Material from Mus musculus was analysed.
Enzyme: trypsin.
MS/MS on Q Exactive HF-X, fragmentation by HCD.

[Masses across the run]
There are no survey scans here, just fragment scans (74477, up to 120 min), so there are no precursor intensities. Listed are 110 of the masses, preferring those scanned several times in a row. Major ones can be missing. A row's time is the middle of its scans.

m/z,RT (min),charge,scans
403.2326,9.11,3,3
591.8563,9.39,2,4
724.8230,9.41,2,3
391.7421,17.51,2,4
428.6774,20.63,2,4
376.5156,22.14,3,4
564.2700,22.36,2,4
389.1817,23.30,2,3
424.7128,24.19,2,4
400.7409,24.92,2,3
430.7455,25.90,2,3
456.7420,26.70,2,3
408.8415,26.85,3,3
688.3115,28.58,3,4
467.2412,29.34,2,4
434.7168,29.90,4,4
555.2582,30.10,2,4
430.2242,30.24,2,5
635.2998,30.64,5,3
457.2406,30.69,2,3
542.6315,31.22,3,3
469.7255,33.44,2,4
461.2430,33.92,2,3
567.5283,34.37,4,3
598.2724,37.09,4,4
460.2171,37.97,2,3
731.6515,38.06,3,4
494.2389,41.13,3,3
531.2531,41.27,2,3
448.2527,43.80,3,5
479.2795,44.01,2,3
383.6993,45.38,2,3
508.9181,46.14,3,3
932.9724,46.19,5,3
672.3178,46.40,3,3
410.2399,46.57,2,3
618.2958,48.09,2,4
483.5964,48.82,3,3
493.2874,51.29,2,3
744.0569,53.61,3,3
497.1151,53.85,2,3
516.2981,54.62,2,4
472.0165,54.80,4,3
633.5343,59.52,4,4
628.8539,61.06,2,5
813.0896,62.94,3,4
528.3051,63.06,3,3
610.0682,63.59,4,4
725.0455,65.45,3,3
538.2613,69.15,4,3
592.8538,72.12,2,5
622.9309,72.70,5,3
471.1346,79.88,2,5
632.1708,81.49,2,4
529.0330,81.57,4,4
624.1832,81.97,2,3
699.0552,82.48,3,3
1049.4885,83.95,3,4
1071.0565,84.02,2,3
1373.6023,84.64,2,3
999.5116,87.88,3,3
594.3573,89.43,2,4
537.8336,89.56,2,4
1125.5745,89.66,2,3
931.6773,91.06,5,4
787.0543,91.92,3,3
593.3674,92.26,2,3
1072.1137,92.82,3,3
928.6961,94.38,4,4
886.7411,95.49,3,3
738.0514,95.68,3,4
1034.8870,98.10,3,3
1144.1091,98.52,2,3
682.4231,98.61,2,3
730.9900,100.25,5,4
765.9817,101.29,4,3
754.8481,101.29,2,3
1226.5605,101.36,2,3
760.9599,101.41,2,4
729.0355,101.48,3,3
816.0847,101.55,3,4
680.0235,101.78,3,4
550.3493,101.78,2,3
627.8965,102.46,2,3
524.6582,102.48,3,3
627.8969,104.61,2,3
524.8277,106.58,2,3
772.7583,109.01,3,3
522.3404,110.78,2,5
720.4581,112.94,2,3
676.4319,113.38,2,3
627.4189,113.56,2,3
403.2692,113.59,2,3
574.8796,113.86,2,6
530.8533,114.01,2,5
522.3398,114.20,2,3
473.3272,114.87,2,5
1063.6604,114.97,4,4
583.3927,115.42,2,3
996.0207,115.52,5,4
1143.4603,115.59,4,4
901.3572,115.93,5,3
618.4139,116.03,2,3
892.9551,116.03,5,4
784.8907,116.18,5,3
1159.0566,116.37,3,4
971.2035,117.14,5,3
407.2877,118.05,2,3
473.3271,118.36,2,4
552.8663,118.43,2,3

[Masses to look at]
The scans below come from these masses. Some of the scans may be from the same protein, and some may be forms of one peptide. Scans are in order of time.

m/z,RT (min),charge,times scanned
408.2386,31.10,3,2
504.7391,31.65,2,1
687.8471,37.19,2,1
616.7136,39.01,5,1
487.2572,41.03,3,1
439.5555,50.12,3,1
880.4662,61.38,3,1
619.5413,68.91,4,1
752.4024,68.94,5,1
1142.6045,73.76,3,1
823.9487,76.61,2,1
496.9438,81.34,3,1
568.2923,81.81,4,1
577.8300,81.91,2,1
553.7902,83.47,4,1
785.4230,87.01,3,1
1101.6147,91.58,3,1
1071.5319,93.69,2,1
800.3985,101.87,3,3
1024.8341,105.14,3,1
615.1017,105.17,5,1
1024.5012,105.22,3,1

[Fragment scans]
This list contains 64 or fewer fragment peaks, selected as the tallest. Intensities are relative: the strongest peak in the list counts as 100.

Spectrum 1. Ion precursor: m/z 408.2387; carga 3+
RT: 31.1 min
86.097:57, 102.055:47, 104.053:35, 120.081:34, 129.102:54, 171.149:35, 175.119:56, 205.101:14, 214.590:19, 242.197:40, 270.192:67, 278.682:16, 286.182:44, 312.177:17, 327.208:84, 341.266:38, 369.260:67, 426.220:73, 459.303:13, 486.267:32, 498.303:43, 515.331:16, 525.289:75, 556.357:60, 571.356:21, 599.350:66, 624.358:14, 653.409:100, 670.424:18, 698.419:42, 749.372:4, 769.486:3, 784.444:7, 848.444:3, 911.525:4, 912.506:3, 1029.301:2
Ranking:
1. SLREIVVNHR | confident, 99%
Source protein: L-threonine 3-dehydrogenase, mitochondrial (Tdh, Q8K3F7)
Matched peaks:
| m/z | ion |
|---|---|
| 175.119 | y1 +R |
| 312.177 | y2 +H |
| 426.220 | y3 +N |
| 525.289 | y4 +V |
| 624.358 | y5 +V |
| 486.267 | b4 |
| 599.350 | b5 +I |
| 698.419 | b6 +V |
| 911.525 | b8 +VN |
| 205.101 | y3-NH3++ |
| 571.356 | a5 |
| 670.424 | a6 |
| 86.097 | Imm-L/I |
| 102.055 | Imm-E |
Likely also present: RIVEQDTMPPKGVR [z=4] - b2 270.192, b3 369.260, y4 459.303, b4 498.303, y5 556.357, y6 653.409, y7 784.444

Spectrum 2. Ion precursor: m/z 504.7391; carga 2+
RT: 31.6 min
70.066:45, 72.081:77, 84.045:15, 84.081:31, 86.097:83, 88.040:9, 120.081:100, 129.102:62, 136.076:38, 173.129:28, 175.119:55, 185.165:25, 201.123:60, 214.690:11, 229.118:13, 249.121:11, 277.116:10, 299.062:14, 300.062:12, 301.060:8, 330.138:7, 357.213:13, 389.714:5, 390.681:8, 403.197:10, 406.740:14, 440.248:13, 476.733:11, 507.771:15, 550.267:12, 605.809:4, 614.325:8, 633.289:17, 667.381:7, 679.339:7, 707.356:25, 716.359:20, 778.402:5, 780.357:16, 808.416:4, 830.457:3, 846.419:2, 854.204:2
Ranking: none found

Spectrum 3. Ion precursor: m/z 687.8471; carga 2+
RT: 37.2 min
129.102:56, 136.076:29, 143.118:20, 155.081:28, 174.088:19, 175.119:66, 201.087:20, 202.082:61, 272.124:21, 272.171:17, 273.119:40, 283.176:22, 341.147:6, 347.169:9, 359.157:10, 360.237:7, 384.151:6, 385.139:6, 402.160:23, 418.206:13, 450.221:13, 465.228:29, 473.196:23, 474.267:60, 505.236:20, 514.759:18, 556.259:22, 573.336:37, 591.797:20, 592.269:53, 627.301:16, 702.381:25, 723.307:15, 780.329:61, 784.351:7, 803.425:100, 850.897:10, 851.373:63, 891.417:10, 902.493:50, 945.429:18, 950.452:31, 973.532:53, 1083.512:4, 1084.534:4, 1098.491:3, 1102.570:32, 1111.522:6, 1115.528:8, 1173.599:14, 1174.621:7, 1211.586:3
Ranking:
1. NSAEAVTEVPTTR | confident, 99%
Source protein: E3 ubiquitin-protein ligase RLIM (Rlim, Q9WTV7)
Matched peaks:
| m/z | ion |
|---|---|
| 175.119 | y1 +R |
| 474.267 | y4 +PTT |
| 573.336 | y5 +V |
| 702.381 | y6 +E |
| 803.425 | y7 +T |
| 902.493 | y8 +V |
| 973.532 | y9 +A |
| 1102.570 | y10 +E |
| 202.082 | b2 +NS |
| 273.119 | b3 +A |
| 402.160 | b4 +E |
| 473.196 | b5 +A |
| 384.151 | b4-H2O |
| 385.139 | b4-NH3 |
| 784.351 | b8-H2O |
| 174.088 | a2 |
| 201.087 | AE internal |
| 272.124 | AEA internal |
| 359.157 | SAEA internal |

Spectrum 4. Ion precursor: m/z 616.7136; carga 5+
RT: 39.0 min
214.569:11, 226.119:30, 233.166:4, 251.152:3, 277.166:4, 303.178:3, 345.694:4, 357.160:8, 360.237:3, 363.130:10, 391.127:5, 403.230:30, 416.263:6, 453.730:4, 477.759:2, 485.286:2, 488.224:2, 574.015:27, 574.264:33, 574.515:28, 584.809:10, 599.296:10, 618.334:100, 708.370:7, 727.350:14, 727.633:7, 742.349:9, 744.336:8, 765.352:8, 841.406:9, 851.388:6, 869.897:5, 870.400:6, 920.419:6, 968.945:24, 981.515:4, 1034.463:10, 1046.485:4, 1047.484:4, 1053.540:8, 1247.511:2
Ranking: unassigned

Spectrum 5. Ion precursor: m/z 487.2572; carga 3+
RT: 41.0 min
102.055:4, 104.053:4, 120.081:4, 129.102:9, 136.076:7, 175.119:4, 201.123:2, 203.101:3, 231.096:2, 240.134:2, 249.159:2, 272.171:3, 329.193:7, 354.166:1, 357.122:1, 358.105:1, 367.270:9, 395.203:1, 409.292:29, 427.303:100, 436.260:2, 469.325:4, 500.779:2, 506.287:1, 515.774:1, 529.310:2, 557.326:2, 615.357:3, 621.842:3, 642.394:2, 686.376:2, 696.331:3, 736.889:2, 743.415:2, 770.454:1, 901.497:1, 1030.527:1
Ranking:
1. STQLEMQLEKPR | fairly confident, 90%
Source protein: CDK-activating kinase assembly factor MAT1 (Mnat1, P51949)
Matched peaks:
| m/z | ion |
|---|---|
| 175.119 | y1 +R |
| 272.171 | y2 +P |
| 529.310 | y4 +EK |
| 642.394 | y5 +L |
| 770.454 | y6 +Q |
| 901.497 | y7 +M |
| 1030.527 | y8 +E |
| 515.774 | y8++ |
| 102.055 | Imm-E |
| 104.053 | Imm-M |

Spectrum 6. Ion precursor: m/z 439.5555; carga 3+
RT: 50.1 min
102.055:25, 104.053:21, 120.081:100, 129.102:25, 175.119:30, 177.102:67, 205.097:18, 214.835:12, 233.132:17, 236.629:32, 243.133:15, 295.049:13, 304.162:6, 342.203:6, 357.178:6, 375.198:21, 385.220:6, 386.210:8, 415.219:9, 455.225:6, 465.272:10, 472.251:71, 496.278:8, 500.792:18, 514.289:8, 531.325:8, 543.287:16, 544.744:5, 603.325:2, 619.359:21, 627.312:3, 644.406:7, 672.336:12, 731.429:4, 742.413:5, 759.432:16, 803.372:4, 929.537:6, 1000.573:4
Ranking:
1. ATLEVMEAPAER | confident, 99%
Source protein: L-threonine 3-dehydrogenase, mitochondrial (Tdh, Q8K3F7)
Matched peaks:
| m/z | ion |
|---|---|
| 175.119 | y1 +R |
| 304.162 | y2 +E |
| 375.198 | y3 +A |
| 472.251 | y4 +P |
| 236.629 | y4++ |
| 543.287 | y5 +A |
| 672.336 | y6 +E |
| 803.372 | y7 +M |
| 415.219 | b4 |
| 514.289 | b5 +V |
| 455.225 | y4-NH3 |
| 496.278 | b5-H2O |
| 627.312 | b6-H2O |
| 342.203 | LEV internal |
| 102.055 | Imm-E |
| 104.053 | Imm-M |
Likely also present: GFIAGIDLKQQK [z=3] - b2 205.097, y4 531.325, y5 644.406, y6 759.432, y8 929.537, y9 1000.573

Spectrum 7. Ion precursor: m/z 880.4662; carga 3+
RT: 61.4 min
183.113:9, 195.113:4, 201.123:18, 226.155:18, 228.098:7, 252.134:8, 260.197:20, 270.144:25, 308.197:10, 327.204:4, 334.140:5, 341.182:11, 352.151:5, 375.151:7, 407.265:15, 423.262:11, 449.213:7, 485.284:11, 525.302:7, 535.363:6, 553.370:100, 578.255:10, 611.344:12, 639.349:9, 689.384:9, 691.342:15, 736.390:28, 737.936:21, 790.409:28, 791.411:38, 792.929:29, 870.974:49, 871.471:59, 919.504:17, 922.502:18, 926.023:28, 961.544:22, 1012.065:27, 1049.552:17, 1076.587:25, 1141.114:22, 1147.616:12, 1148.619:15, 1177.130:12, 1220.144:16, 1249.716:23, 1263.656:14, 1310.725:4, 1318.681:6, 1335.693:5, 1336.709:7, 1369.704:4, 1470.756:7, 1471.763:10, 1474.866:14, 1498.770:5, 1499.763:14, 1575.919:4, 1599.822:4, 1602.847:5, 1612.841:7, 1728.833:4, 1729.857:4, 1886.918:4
Ranking:
1. LSSAEETAFQTPKPSQTPSVPPLVK | fairly confident, 90%
Source protein: Nucleoporin NDC1 (Ndc1, Q8VCB1)
Matched peaks:
| m/z | ion |
|---|---|
| 553.370 | y5 |
| 1249.716 | y12 |
| 1474.866 | y14 +PK |
| 737.936 | y14++ |
| 1575.919 | y15 +T |
| 926.023 | y17++ +FQ |
| 961.544 | y18++ +A |
| 1012.065 | y19++ +T |
| 1076.587 | y20++ +E |
| 1141.114 | y21++ +E |
| 1220.144 | y23++ +SA |
| 1263.656 | y24++ +S |
| 201.123 | b2 +LS |
| 183.113 | b2-H2O |
| 270.144 | b3-H2O |
| 341.182 | b4-H2O |
| 308.197 | PPL internal |
| 327.204 | TPK internal |
| 375.151 | SSAE internal |
| 407.265 | VPPL internal |
| 639.349 | PKPSQT internal |
Likely also present: RYEEIVKEVSTYIK [z=2] - y2 260.197, y3 423.262, b3 449.213, b4 578.255, y5 611.344, b5 691.342, b6 790.409

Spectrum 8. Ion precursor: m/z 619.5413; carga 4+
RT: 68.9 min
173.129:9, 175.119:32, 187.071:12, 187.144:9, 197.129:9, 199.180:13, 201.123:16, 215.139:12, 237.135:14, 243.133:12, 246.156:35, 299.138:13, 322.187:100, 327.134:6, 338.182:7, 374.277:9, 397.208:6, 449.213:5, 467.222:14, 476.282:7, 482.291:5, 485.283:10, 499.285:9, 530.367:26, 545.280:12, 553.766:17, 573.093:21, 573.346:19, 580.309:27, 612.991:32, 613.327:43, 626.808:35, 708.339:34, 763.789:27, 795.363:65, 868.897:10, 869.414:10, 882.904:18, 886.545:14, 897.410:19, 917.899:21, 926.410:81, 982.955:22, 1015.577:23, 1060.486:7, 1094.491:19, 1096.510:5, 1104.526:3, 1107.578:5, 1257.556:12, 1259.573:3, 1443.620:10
Ranking:
1. VHTELMGEYYYYRYGLDFR | confident, 99%
Source protein: L-threonine 3-dehydrogenase, mitochondrial (Tdh, Q8K3F7)
Matched peaks:
| m/z | ion |
|---|---|
| 175.119 | y1 +R |
| 322.187 | y2 +F |
| 545.280 | y8++ |
| 626.808 | y9++ +Y |
| 708.339 | y10++ +Y |
| 882.904 | y13++ +GEY |
| 237.135 | b2 +VH |
| 338.182 | b3 +T |
| 467.222 | b4 +E |
| 580.309 | b5 +L |
| 897.410 | b8 +MGE |
| 449.213 | b8++ |
| 1060.486 | b9 +Y |
| 926.410 | b14-NH3++ |
| 869.414 | a8 |
| 187.071 | GE internal |
| 215.139 | EL-CO internal |
| 243.133 | EL internal |
| 299.138 | YY-CO internal |
| 327.134 | YY internal |

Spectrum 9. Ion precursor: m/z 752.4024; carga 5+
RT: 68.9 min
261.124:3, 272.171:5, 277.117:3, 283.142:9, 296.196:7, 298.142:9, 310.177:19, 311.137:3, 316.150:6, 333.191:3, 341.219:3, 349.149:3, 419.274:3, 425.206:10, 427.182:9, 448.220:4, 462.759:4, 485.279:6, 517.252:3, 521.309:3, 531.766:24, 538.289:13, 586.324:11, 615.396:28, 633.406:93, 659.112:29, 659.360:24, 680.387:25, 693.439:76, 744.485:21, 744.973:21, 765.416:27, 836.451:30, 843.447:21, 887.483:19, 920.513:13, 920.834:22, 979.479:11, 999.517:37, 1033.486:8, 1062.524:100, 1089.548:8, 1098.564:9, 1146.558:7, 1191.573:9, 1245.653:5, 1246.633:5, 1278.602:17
Ranking:
1. FGKDNVILSDIRKPPAHVFHSGPFVYANILDYK | fairly confident, 90%
Source protein: L-threonine 3-dehydrogenase, mitochondrial (Tdh, Q8K3F7)
Matched peaks:
| m/z | ion |
|---|---|
| 310.177 | y2 +YK |
| 425.206 | y3 +D |
| 538.289 | y4 +L |
| 765.416 | y6 +NI |
| 836.451 | y7 +A |
| 999.517 | y8 +Y |
| 1245.653 | y10 +FV |
| 333.191 | b3 +FGK |
| 448.220 | b4 +D |
| 1089.548 | b10 |
| 298.142 | LSD-H2O internal |
| 316.150 | LSD internal |
| 341.219 | NIL internal |
| 349.149 | YAN internal |

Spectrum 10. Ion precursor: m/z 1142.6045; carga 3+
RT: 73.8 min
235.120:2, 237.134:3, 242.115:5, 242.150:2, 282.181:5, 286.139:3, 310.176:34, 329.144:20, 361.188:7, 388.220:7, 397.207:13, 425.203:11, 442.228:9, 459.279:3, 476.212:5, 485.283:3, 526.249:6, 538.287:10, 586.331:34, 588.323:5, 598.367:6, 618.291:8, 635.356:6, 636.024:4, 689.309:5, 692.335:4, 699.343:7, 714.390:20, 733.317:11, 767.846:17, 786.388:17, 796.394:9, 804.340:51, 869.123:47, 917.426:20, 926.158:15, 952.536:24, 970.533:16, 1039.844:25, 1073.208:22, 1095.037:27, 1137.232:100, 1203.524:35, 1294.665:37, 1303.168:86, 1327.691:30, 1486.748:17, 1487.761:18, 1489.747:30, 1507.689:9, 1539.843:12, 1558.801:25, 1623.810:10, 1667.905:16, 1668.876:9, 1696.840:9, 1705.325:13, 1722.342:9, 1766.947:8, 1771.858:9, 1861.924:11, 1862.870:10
Relative to scan 9, this peptide measures about 332.18 Da lighter. Shared peaks include that scan's y2, y3 and y4.
Ranking:
1. DNVILSDIRKPPAHVFHSGPFVYANILDYK | tentative, 60%
Source protein: L-threonine 3-dehydrogenase, mitochondrial (Tdh, Q8K3F7), if the peptide is right
Matched peaks:
| m/z | ion |
|---|---|
| 310.176 | y2 +YK |
| 425.203 | y3 +D |
| 538.287 | y4 +L |
| 1486.748 | y13 |
| 1623.810 | y14 +H |
| 329.144 | b3 +DNV |
| 442.228 | b4 +I |
| 970.533 | b17++ |
| 1558.801 | b28++ |
| 1539.843 | b14-NH3 |
| 1487.761 | y13 13C |

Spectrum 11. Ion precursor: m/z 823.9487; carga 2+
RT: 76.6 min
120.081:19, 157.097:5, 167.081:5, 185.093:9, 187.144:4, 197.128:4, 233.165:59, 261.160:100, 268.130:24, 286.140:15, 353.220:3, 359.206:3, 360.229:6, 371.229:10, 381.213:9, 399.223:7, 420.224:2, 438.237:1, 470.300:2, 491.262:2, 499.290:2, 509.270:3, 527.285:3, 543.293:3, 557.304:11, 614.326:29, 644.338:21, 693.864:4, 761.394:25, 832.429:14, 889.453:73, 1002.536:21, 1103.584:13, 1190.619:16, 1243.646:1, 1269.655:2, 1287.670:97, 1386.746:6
Ranking:
1. LFVPSTIGAFGPTSPR | confident, 99%
Source protein: L-threonine 3-dehydrogenase, mitochondrial (Tdh, Q8K3F7)
Matched peaks:
| m/z | ion |
|---|---|
| 359.206 | y3 +SPR |
| 557.304 | y5 +PT |
| 614.326 | y6 +G |
| 761.394 | y7 +F |
| 832.429 | y8 +A |
| 889.453 | y9 +G |
| 1002.536 | y10 +I |
| 1103.584 | y11 +T |
| 1190.619 | y12 +S |
| 1287.670 | y13 +P |
| 644.338 | y13++ |
| 1386.746 | y14 +V |
| 261.160 | b2 +LF |
| 360.229 | b3 +V |
| 543.293 | y11-H2O++ |
| 1269.655 | y13-H2O |
| 233.165 | a2 |
| 157.097 | PS-CO internal |
| 167.081 | PS-H2O internal |
| 185.093 | PS internal |
| 197.128 | VP internal |
| 268.130 | PST-H2O internal |
| 286.140 | PST internal |
| 399.223 | PSTI internal |
| 527.285 | PSTIGA internal |
| 120.081 | Imm-F |

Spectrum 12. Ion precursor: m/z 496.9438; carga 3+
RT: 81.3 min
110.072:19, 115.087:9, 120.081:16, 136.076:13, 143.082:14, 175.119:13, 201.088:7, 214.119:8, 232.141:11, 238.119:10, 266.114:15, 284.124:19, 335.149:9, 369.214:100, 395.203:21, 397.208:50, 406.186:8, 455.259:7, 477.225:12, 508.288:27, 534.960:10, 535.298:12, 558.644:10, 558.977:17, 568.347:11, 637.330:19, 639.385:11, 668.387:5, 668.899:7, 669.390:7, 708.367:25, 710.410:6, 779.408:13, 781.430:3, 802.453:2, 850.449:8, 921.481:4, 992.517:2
Ranking:
1. LGLAAAAAAAAELYGR | confident, 99%
Source protein: Zinc finger protein ZIC 5 (Zic5, Q7TQ40)
Matched peaks:
| m/z | ion |
|---|---|
| 175.119 | y1 +R |
| 232.141 | y2 +G |
| 395.203 | y3 +Y |
| 508.288 | y4 +L |
| 637.330 | y5 +E |
| 708.367 | y6 +A |
| 779.408 | y7 +A |
| 850.449 | y8 +A |
| 921.481 | y9 +A |
| 992.517 | y10 +A |
| 568.347 | b7 |
| 639.385 | b8 +A |
| 710.410 | b9 +A |
| 214.119 | AAA internal |
| 136.076 | Imm-Y |

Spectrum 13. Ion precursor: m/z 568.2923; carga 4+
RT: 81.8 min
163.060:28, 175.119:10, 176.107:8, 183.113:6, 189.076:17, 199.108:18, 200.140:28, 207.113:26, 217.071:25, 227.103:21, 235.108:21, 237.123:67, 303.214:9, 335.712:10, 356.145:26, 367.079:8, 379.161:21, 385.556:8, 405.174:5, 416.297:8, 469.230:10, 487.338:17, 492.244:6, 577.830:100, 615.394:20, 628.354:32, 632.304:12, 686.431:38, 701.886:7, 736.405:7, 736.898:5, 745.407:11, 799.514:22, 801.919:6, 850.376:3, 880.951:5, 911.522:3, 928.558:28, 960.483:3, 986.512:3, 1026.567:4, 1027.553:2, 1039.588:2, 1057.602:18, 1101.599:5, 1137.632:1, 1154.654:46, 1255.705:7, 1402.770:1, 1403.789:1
Ranking:
1. TYNISAMSFTPEELAQALRK | confident, 99%
Source protein: L-threonine 3-dehydrogenase, mitochondrial (Tdh, Q8K3F7)
Matched peaks:
| m/z | ion |
|---|---|
| 303.214 | y2 +RK |
| 416.297 | y3 +L |
| 487.338 | y4 +A |
| 615.394 | y5 +Q |
| 686.431 | y6 +A |
| 799.514 | y7 +L |
| 928.558 | y8 +E |
| 1057.602 | y9 +E |
| 1154.654 | y10 +P |
| 577.830 | y10++ |
| 385.556 | y10+++ |
| 1255.705 | y11 +T |
| 628.354 | y11++ |
| 1402.770 | y12 +F |
| 701.886 | y12++ |
| 745.407 | y13++ +S |
| 379.161 | b3 +TYN |
| 492.244 | b4 +I |
| 200.140 | y3-NH3++ |
| 1039.588 | y9-H2O |
| 1137.632 | y10-NH3 |
| 736.405 | y13-H2O++ |
| 736.898 | y13-NH3++ |
| 801.919 | y14-H2O++ |
| 880.951 | y16-H2O++ |
| 632.304 | b6-H2O |
| 850.376 | b8-H2O |
| 237.123 | a2 |
| 199.108 | TP internal |
| 207.113 | SF-CO internal |
| 227.103 | PE internal |
| 235.108 | SF internal |
| 356.145 | PEE internal |
| 469.230 | PEEL internal |

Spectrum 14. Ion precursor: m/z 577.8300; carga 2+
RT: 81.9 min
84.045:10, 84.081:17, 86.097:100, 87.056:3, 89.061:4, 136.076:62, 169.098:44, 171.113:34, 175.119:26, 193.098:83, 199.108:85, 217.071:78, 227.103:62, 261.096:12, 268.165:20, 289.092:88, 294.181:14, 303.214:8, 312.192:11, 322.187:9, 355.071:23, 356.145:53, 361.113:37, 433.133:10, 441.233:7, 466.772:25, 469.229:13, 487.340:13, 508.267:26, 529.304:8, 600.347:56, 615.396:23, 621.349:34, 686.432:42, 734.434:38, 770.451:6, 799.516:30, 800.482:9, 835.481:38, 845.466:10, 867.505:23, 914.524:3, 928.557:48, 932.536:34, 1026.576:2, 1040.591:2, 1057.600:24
Against scan 13, the neutral mass is about 1115.49 Da lighter. Shared peaks include that scan's y2, y4, y5, y6, y7, y8 and y9.
Ranking:
1. PEELAQALRK | confident, 99%
Source protein: L-threonine 3-dehydrogenase, mitochondrial (Tdh, Q8K3F7)
Matched peaks:
| m/z | ion |
|---|---|
| 303.214 | y2 +RK |
| 487.340 | y4 +AL |
| 615.396 | y5 +Q |
| 686.432 | y6 +A |
| 799.516 | y7 +L |
| 928.557 | y8 +E |
| 1057.600 | y9 +E |
| 529.304 | y9++ |
| 227.103 | b2 +PE |
| 356.145 | b3 +E |
| 469.229 | b4 +L |
| 199.108 | a2 |
| 441.233 | a4 |
| 84.045 | Imm-E-H2O |
| 84.081 | Imm-K-NH3 |
| 86.097 | Imm-L/I |

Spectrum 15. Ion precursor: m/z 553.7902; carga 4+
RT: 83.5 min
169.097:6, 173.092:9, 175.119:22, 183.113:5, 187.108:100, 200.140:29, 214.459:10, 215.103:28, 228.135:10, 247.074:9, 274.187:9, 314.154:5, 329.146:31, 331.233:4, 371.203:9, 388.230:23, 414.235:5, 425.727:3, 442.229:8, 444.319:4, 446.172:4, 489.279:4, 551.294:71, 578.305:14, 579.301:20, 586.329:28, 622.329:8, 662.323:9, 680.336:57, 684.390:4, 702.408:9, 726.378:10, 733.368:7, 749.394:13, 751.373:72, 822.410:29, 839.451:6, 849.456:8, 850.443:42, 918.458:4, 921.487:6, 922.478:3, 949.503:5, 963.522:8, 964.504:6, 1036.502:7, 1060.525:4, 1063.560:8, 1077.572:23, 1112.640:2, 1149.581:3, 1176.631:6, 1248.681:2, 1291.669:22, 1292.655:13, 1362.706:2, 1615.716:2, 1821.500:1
Ranking:
1. DVNITGLHNVLDVAAEYNVR | confident, 99%
Source protein: L-threonine 3-dehydrogenase, mitochondrial (Tdh, Q8K3F7)
Matched peaks:
| m/z | ion |
|---|---|
| 175.119 | y1 +R |
| 274.187 | y2 +V |
| 388.230 | y3 +N |
| 551.294 | y4 +Y |
| 680.336 | y5 +E |
| 751.373 | y6 +A |
| 822.410 | y7 +A |
| 921.487 | y8 +V |
| 1036.502 | y9 +D |
| 1149.581 | y10 +L |
| 1362.706 | y12 +NV |
| 215.103 | b2 +DV |
| 329.146 | b3 +N |
| 442.229 | b4 +I |
| 850.443 | b8 |
| 425.727 | b8++ |
| 1063.560 | b10 +NV |
| 1176.631 | b11 +L |
| 1291.669 | b12 +D |
| 371.203 | y3-NH3 |
| 662.323 | y5-H2O |
| 733.368 | y6-H2O |
| 187.108 | a2 |
| 414.235 | a4 |
| 200.140 | NI-CO internal |
| 228.135 | NI internal |

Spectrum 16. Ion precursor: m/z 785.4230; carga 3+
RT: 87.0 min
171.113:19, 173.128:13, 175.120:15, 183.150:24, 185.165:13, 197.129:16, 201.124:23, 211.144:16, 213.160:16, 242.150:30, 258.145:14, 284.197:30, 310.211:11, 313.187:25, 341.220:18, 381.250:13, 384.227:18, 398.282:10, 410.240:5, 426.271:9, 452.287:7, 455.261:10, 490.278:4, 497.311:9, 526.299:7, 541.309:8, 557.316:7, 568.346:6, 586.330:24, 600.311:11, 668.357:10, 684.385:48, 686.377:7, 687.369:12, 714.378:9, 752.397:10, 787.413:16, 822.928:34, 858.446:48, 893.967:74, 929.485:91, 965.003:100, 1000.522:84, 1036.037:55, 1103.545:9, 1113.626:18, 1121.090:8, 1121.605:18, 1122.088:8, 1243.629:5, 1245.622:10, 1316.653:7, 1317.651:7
Ranking:
1. LGLAAAAAAAAELYGRAEPPFAPR | confident, 99%
Source protein: Zinc finger protein ZIC 5 (Zic5, Q7TQ40)
Matched peaks:
| m/z | ion |
|---|---|
| 175.120 | y1 +R |
| 490.278 | y4 +FAP |
| 684.385 | y6 +PP |
| 687.369 | y12++ |
| 787.413 | y14++ +AE |
| 822.928 | y15++ +A |
| 858.446 | y16++ +A |
| 893.967 | y17++ +A |
| 929.485 | y18++ +A |
| 965.003 | y19++ +A |
| 1000.522 | y20++ +A |
| 1036.037 | y21++ +A |
| 1121.090 | y23++ +GL |
| 171.113 | b2 +LG |
| 284.197 | b3 +L |
| 426.271 | b5 +AA |
| 497.311 | b6 +A |
| 568.346 | b7 +A |
| 1243.629 | y11-NH3 |
| 242.150 | GLA internal |
| 313.187 | GLAA internal |

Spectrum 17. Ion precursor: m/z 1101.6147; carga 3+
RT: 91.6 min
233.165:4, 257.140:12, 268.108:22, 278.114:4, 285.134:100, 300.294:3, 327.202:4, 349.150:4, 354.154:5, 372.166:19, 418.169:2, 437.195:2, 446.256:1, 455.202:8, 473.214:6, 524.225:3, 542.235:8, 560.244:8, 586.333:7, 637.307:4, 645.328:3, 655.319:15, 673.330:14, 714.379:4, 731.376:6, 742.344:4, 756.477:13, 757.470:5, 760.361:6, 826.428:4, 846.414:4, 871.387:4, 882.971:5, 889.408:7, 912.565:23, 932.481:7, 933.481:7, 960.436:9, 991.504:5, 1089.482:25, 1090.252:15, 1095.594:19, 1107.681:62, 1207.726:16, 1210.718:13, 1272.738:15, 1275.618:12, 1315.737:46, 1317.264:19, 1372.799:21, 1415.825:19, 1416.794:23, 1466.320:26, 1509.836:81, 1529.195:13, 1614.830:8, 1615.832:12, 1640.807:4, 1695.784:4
Ranking:
1. FHSTSISEAEPPRVLITGGLGQLGVGLANLLR | fairly confident, 90%
Source protein: L-threonine 3-dehydrogenase, mitochondrial (Tdh, Q8K3F7)
Matched peaks:
| m/z | ion |
|---|---|
| 756.477 | y7 |
| 912.565 | y9 +GV |
| 1210.718 | y12 +GQL |
| 1107.681 | y22++ |
| 1207.726 | y24++ +AE |
| 1315.737 | y26++ +SE |
| 1415.825 | y28++ +SI |
| 1466.320 | y29++ +T |
| 1509.836 | y30++ +S |
| 285.134 | b2 +FH |
| 372.166 | b3 +S |
| 473.214 | b4 +T |
| 560.244 | b5 +S |
| 673.330 | b6 +I |
| 760.361 | b7 +S |
| 889.408 | b8 +E |
| 960.436 | b9 +A |
| 1089.482 | b10 +E |
| 826.428 | b15++ |
| 882.971 | b16++ +I |
| 933.481 | b17++ +T |
| 354.154 | b3-H2O |
| 455.202 | b4-H2O |
| 542.235 | b5-H2O |
| 655.319 | b6-H2O |
| 742.344 | b7-H2O |
| 871.387 | b8-H2O |
| 257.140 | a2 |
| 1095.594 | precursor-H2O+++ |
| 327.202 | LGVG internal |

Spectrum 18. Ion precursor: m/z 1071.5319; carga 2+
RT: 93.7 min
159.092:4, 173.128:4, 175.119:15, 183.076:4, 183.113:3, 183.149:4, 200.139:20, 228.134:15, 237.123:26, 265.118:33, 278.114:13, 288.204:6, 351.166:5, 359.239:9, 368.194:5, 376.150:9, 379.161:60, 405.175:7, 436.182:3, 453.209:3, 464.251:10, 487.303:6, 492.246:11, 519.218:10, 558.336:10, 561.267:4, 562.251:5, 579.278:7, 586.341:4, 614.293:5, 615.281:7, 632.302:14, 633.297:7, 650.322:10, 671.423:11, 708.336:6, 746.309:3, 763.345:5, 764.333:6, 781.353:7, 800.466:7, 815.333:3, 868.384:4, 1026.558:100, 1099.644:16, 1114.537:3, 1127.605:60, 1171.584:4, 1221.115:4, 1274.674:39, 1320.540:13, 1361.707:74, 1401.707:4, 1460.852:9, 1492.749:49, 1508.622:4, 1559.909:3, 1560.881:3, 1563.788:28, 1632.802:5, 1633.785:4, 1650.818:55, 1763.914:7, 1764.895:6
Against scan 13, this peptide measures about 128.09 Da lighter. The peaks in common include that scan's b3 and b4. Shifted by that mass: scan 13's y2 to 175.119 (y1 here), y3 to 288.204 (y2 here), y4 to 359.239 (y3 here), y5 to 487.303 (y4 here), y6 to 558.336 (y5 here).
Ranking:
1. TYNISAMSFTPEELAQALR | confident, 99%
Source protein: L-threonine 3-dehydrogenase, mitochondrial (Tdh, Q8K3F7)
Matched peaks:
| m/z | ion |
|---|---|
| 175.119 | y1 +R |
| 288.204 | y2 +L |
| 359.239 | y3 +A |
| 487.303 | y4 +Q |
| 558.336 | y5 +A |
| 671.423 | y6 +L |
| 800.466 | y7 +E |
| 1026.558 | y9 +PE |
| 1127.605 | y10 +T |
| 1274.674 | y11 +F |
| 1361.707 | y12 +S |
| 1492.749 | y13 +M |
| 1563.788 | y14 +A |
| 1650.818 | y15 +S |
| 1763.914 | y16 +I |
| 265.118 | b2 +TY |
| 379.161 | b3 +N |
| 492.246 | b4 +I |
| 579.278 | b5 +S |
| 781.353 | b7 +AM |
| 868.384 | b8 +S |
| 1632.802 | y15-H2O |
| 1633.785 | y15-NH3 |
| 561.267 | b5-H2O |
| 562.251 | b5-NH3 |
| 632.302 | b6-H2O |
| 763.345 | b7-H2O |
| 764.333 | b7-NH3 |
| 237.123 | a2 |
| 351.166 | a3 |
| 464.251 | a4 |
| 200.139 | NI-CO internal |
| 228.134 | NI internal |
| 278.114 | YN internal |

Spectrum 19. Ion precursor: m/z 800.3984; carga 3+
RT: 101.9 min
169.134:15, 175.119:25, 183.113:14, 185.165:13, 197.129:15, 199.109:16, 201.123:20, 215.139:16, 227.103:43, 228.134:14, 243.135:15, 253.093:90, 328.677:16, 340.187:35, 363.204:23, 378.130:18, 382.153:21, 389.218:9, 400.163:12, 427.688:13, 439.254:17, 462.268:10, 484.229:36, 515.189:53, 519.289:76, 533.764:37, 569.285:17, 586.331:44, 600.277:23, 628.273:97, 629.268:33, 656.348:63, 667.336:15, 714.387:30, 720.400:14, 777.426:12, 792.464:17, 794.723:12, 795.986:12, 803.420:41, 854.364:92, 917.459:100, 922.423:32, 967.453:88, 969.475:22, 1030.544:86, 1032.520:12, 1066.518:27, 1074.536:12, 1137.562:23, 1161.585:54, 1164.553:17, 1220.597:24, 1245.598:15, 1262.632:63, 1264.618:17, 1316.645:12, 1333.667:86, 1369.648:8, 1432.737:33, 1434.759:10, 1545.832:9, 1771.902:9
Ranking:
1. HDFDLPELVATMLNFHGVSTR | confident, 99%
Source protein: L-threonine 3-dehydrogenase, mitochondrial (Tdh, Q8K3F7)
Matched peaks:
| m/z | ion |
|---|---|
| 175.119 | y1 +R |
| 462.268 | y4 +VST |
| 519.289 | y5 +G |
| 656.348 | y6 +H |
| 328.677 | y6++ |
| 803.420 | y7 +F |
| 917.459 | y8 +N |
| 1030.544 | y9 +L |
| 1161.585 | y10 +M |
| 1262.632 | y11 +T |
| 1333.667 | y12 +A |
| 667.336 | y12++ |
| 1432.737 | y13 +V |
| 1545.832 | y14 +L |
| 1771.902 | y16 +PE |
| 253.093 | b2 +HD |
| 400.163 | b3 +F |
| 515.189 | b4 +D |
| 628.273 | b5 +L |
| 854.364 | b7 +PE |
| 427.688 | b7++ |
| 967.453 | b8 +L |
| 484.229 | b8++ |
| 1066.518 | b9 +V |
| 533.764 | b9++ |
| 1137.562 | b10 +A |
| 569.285 | b10++ |
| 1369.648 | b12 +TM |
| 1245.598 | y11-NH3 |
| 1316.645 | y12-NH3 |
| 382.153 | b3-H2O |
| 1220.597 | b11-H2O |
| 600.277 | a5 |
| 794.723 | precursor-NH3+++ |
| 199.109 | PE-CO internal |
| 215.139 | EL-CO internal |
| 227.103 | PE internal |
| 228.134 | LN internal |
| 243.135 | EL internal |
| 340.187 | LPE internal |
| 378.130 | DFD internal |
| 439.254 | PELV internal |

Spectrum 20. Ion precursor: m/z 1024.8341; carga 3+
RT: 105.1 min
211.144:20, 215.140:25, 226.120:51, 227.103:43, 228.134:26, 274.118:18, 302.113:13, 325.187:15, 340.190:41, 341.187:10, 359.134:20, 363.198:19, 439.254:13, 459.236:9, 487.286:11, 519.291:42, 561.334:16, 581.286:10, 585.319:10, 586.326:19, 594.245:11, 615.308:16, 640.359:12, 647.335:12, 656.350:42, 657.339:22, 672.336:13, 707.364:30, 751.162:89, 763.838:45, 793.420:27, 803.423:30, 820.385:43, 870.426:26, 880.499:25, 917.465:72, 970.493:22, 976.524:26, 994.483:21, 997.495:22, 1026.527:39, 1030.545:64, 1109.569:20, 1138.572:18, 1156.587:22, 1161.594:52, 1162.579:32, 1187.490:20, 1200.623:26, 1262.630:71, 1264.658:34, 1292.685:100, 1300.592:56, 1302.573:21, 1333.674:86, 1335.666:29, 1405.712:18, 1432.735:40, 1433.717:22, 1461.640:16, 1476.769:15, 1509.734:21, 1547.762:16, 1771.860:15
Ranking:
1. DWGWKHDFDLPELVATMLNFHGVSTR with an M+1 precursor | confident, 99%
Source protein: L-threonine 3-dehydrogenase, mitochondrial (Tdh, Q8K3F7)
Matched peaks:
| m/z | ion |
|---|---|
| 363.198 | y3 +STR |
| 519.291 | y5 +GV |
| 656.350 | y6 +H |
| 803.423 | y7 +F |
| 917.465 | y8 +N |
| 459.236 | y8++ |
| 1030.545 | y9 +L |
| 1161.594 | y10 +M |
| 581.286 | y10++ |
| 1262.630 | y11 +T |
| 1333.674 | y12 +A |
| 1432.735 | y13 +V |
| 302.113 | b2 +DW |
| 359.134 | b3 +G |
| 1187.490 | b9 |
| 594.245 | b9++ |
| 1300.592 | b10 +L |
| 763.838 | b12++ +PE |
| 820.385 | b13++ +L |
| 274.118 | a2 |
| 211.144 | LP internal |
| 227.103 | PE internal |
| 228.134 | LN internal |
| 340.190 | LPE internal |
| 439.254 | PELV internal |

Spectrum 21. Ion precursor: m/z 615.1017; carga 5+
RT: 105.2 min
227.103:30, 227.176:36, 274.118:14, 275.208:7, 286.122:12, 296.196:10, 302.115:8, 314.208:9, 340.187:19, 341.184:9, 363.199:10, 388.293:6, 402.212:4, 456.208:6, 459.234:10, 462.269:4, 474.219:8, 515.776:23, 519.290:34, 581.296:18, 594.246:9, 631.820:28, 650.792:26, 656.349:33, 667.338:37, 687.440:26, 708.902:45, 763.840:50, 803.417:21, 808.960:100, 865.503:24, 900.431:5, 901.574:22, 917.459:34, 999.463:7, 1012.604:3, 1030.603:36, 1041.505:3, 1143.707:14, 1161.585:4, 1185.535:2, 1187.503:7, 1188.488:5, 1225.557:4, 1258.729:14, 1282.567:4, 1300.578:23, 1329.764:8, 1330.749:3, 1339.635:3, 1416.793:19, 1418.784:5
Relative to scan 19, the neutral mass is about 672.30 Da heavier. Shared peaks include scan 19's y4, y5, y6, y7, y8, y10 and y12++. Shifted by that mass, divided by the ion's charge: scan 19's b4 to 1187.503 (b9 here), b5 to 1300.578 (b10 here), b7++ to 763.840 (b12++ here).
Ranking:
1. DWGWKHDFDLPELVATMLNFHGVSTR | confident, 99%
Source protein: L-threonine 3-dehydrogenase, mitochondrial (Tdh, Q8K3F7)
Matched peaks:
| m/z | ion |
|---|---|
| 363.199 | y3 +STR |
| 462.269 | y4 +V |
| 519.290 | y5 +G |
| 656.349 | y6 +H |
| 803.417 | y7 +F |
| 402.212 | y7++ |
| 917.459 | y8 +N |
| 459.234 | y8++ |
| 515.776 | y9++ +L |
| 1161.585 | y10 +M |
| 581.296 | y10++ |
| 631.820 | y11++ +T |
| 667.338 | y12++ +A |
| 302.115 | b2 +DW |
| 1187.503 | b9 |
| 594.246 | b9++ |
| 1300.578 | b10 +L |
| 650.792 | b10++ |
| 763.840 | b12++ +PE |
| 900.431 | y8-NH3 |
| 1282.567 | b10-H2O |
| 274.118 | a2 |
| 227.103 | PE internal |
| 340.187 | LPE internal |
Likely also present: ILSISADIETIGEILKK [z=3] - b2 227.176, y2 275.208, b3 314.208, y3 388.293, y6 687.440, y8 901.574, y10 1143.707, y11 1258.729, y12 1329.764, y13 1416.793

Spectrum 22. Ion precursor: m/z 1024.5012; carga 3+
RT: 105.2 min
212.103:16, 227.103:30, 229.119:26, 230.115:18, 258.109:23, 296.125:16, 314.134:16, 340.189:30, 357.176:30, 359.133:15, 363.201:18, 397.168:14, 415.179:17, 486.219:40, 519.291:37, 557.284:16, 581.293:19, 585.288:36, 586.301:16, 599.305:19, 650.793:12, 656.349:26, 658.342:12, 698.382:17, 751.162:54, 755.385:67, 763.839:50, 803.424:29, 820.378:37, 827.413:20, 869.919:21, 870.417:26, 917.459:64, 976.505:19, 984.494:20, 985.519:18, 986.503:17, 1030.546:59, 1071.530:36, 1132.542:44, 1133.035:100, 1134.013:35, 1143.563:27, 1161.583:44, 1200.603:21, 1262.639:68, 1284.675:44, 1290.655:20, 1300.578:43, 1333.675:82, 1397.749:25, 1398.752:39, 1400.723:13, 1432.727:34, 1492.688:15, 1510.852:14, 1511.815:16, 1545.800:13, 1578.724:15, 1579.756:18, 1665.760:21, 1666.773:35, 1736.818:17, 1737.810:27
Same neutral mass as scan 21, in a different charge state and at about the same time. Recurring here: that scan's b12++, y3, y5, y6, y7, y8, y10 and y10++.
Ranking:
1. DWGWKHDFDLPELVATMLNFHGVSTR | confident, 99%
Source protein: L-threonine 3-dehydrogenase, mitochondrial (Tdh, Q8K3F7)
Matched peaks:
| m/z | ion |
|---|---|
| 363.201 | y3 +STR |
| 519.291 | y5 +GV |
| 656.349 | y6 +H |
| 803.424 | y7 +F |
| 917.459 | y8 +N |
| 1030.546 | y9 +L |
| 1161.583 | y10 +M |
| 581.293 | y10++ |
| 1262.639 | y11 +T |
| 1333.675 | y12 +A |
| 1432.727 | y13 +V |
| 1545.800 | y14 +L |
| 359.133 | b3 +DWG |
| 1300.578 | b10 |
| 650.793 | b10++ |
| 763.839 | b12++ +PE |
| 820.378 | b13++ +L |
| 869.919 | b14++ +V |
| 1143.563 | y10-H2O |
| 658.342 | y12-H2O++ |
| 397.168 | b6-NH3++ |
| 340.189 | LPE internal |
| 870.417 | b14++ 13C |

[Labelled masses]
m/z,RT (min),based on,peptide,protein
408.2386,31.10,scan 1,SLREIVVNHR,Tdh
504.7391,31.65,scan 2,unknown,-
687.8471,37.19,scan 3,NSAEAVTEVPTTR,Rlim
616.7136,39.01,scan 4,unknown,-
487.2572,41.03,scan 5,STQLEMQLEKPR,Mnat1
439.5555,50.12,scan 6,ATLEVMEAPAER,Tdh
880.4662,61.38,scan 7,LSSAEETAFQTPKPSQTPSVPPLVK,Ndc1
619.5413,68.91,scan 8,VHTELMGEYYYYRYGLDFR,Tdh
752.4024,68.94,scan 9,FGKDNVILSDIRKPPAHVFHSGPFVYANILDYK,Tdh
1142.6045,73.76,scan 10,DNVILSDIRKPPAHVFHSGPFVYANILDYK (uncertain),"Tdh, if the peptide is right"
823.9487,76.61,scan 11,LFVPSTIGAFGPTSPR,Tdh
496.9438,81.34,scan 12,LGLAAAAAAAAELYGR,Zic5
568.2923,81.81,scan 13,TYNISAMSFTPEELAQALRK,Tdh
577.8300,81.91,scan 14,PEELAQALRK,Tdh
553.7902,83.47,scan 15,DVNITGLHNVLDVAAEYNVR,Tdh
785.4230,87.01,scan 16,LGLAAAAAAAAELYGRAEPPFAPR,Zic5
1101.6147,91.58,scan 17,FHSTSISEAEPPRVLITGGLGQLGVGLANLLR,Tdh
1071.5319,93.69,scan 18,TYNISAMSFTPEELAQALR,Tdh
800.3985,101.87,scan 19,HDFDLPELVATMLNFHGVSTR,Tdh
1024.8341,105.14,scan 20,DWGWKHDFDLPELVATMLNFHGVSTR with an M+1 precursor,Tdh
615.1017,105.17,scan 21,DWGWKHDFDLPELVATMLNFHGVSTR,Tdh
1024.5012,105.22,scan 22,DWGWKHDFDLPELVATMLNFHGVSTR,Tdh

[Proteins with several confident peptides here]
- Scans 1, 6, 8, 9, 11, 13, 14, 15, 17, 18, 19, 20, 21 and 22: 12 peptides of L-threonine 3-dehydrogenase, mitochondrial (Tdh, Q8K3F7). These scans cover residues 45-76, 79-121, 145-180, 200-218, 274-285, 290-309 and 343-368 of its 373 residues. Scan 10 may belong here too.
- Scans 12 and 16: 2 peptides of Zinc finger protein ZIC 5 (Zic5, Q7TQ40). These scans cover residues 257-280 of its 622 residues.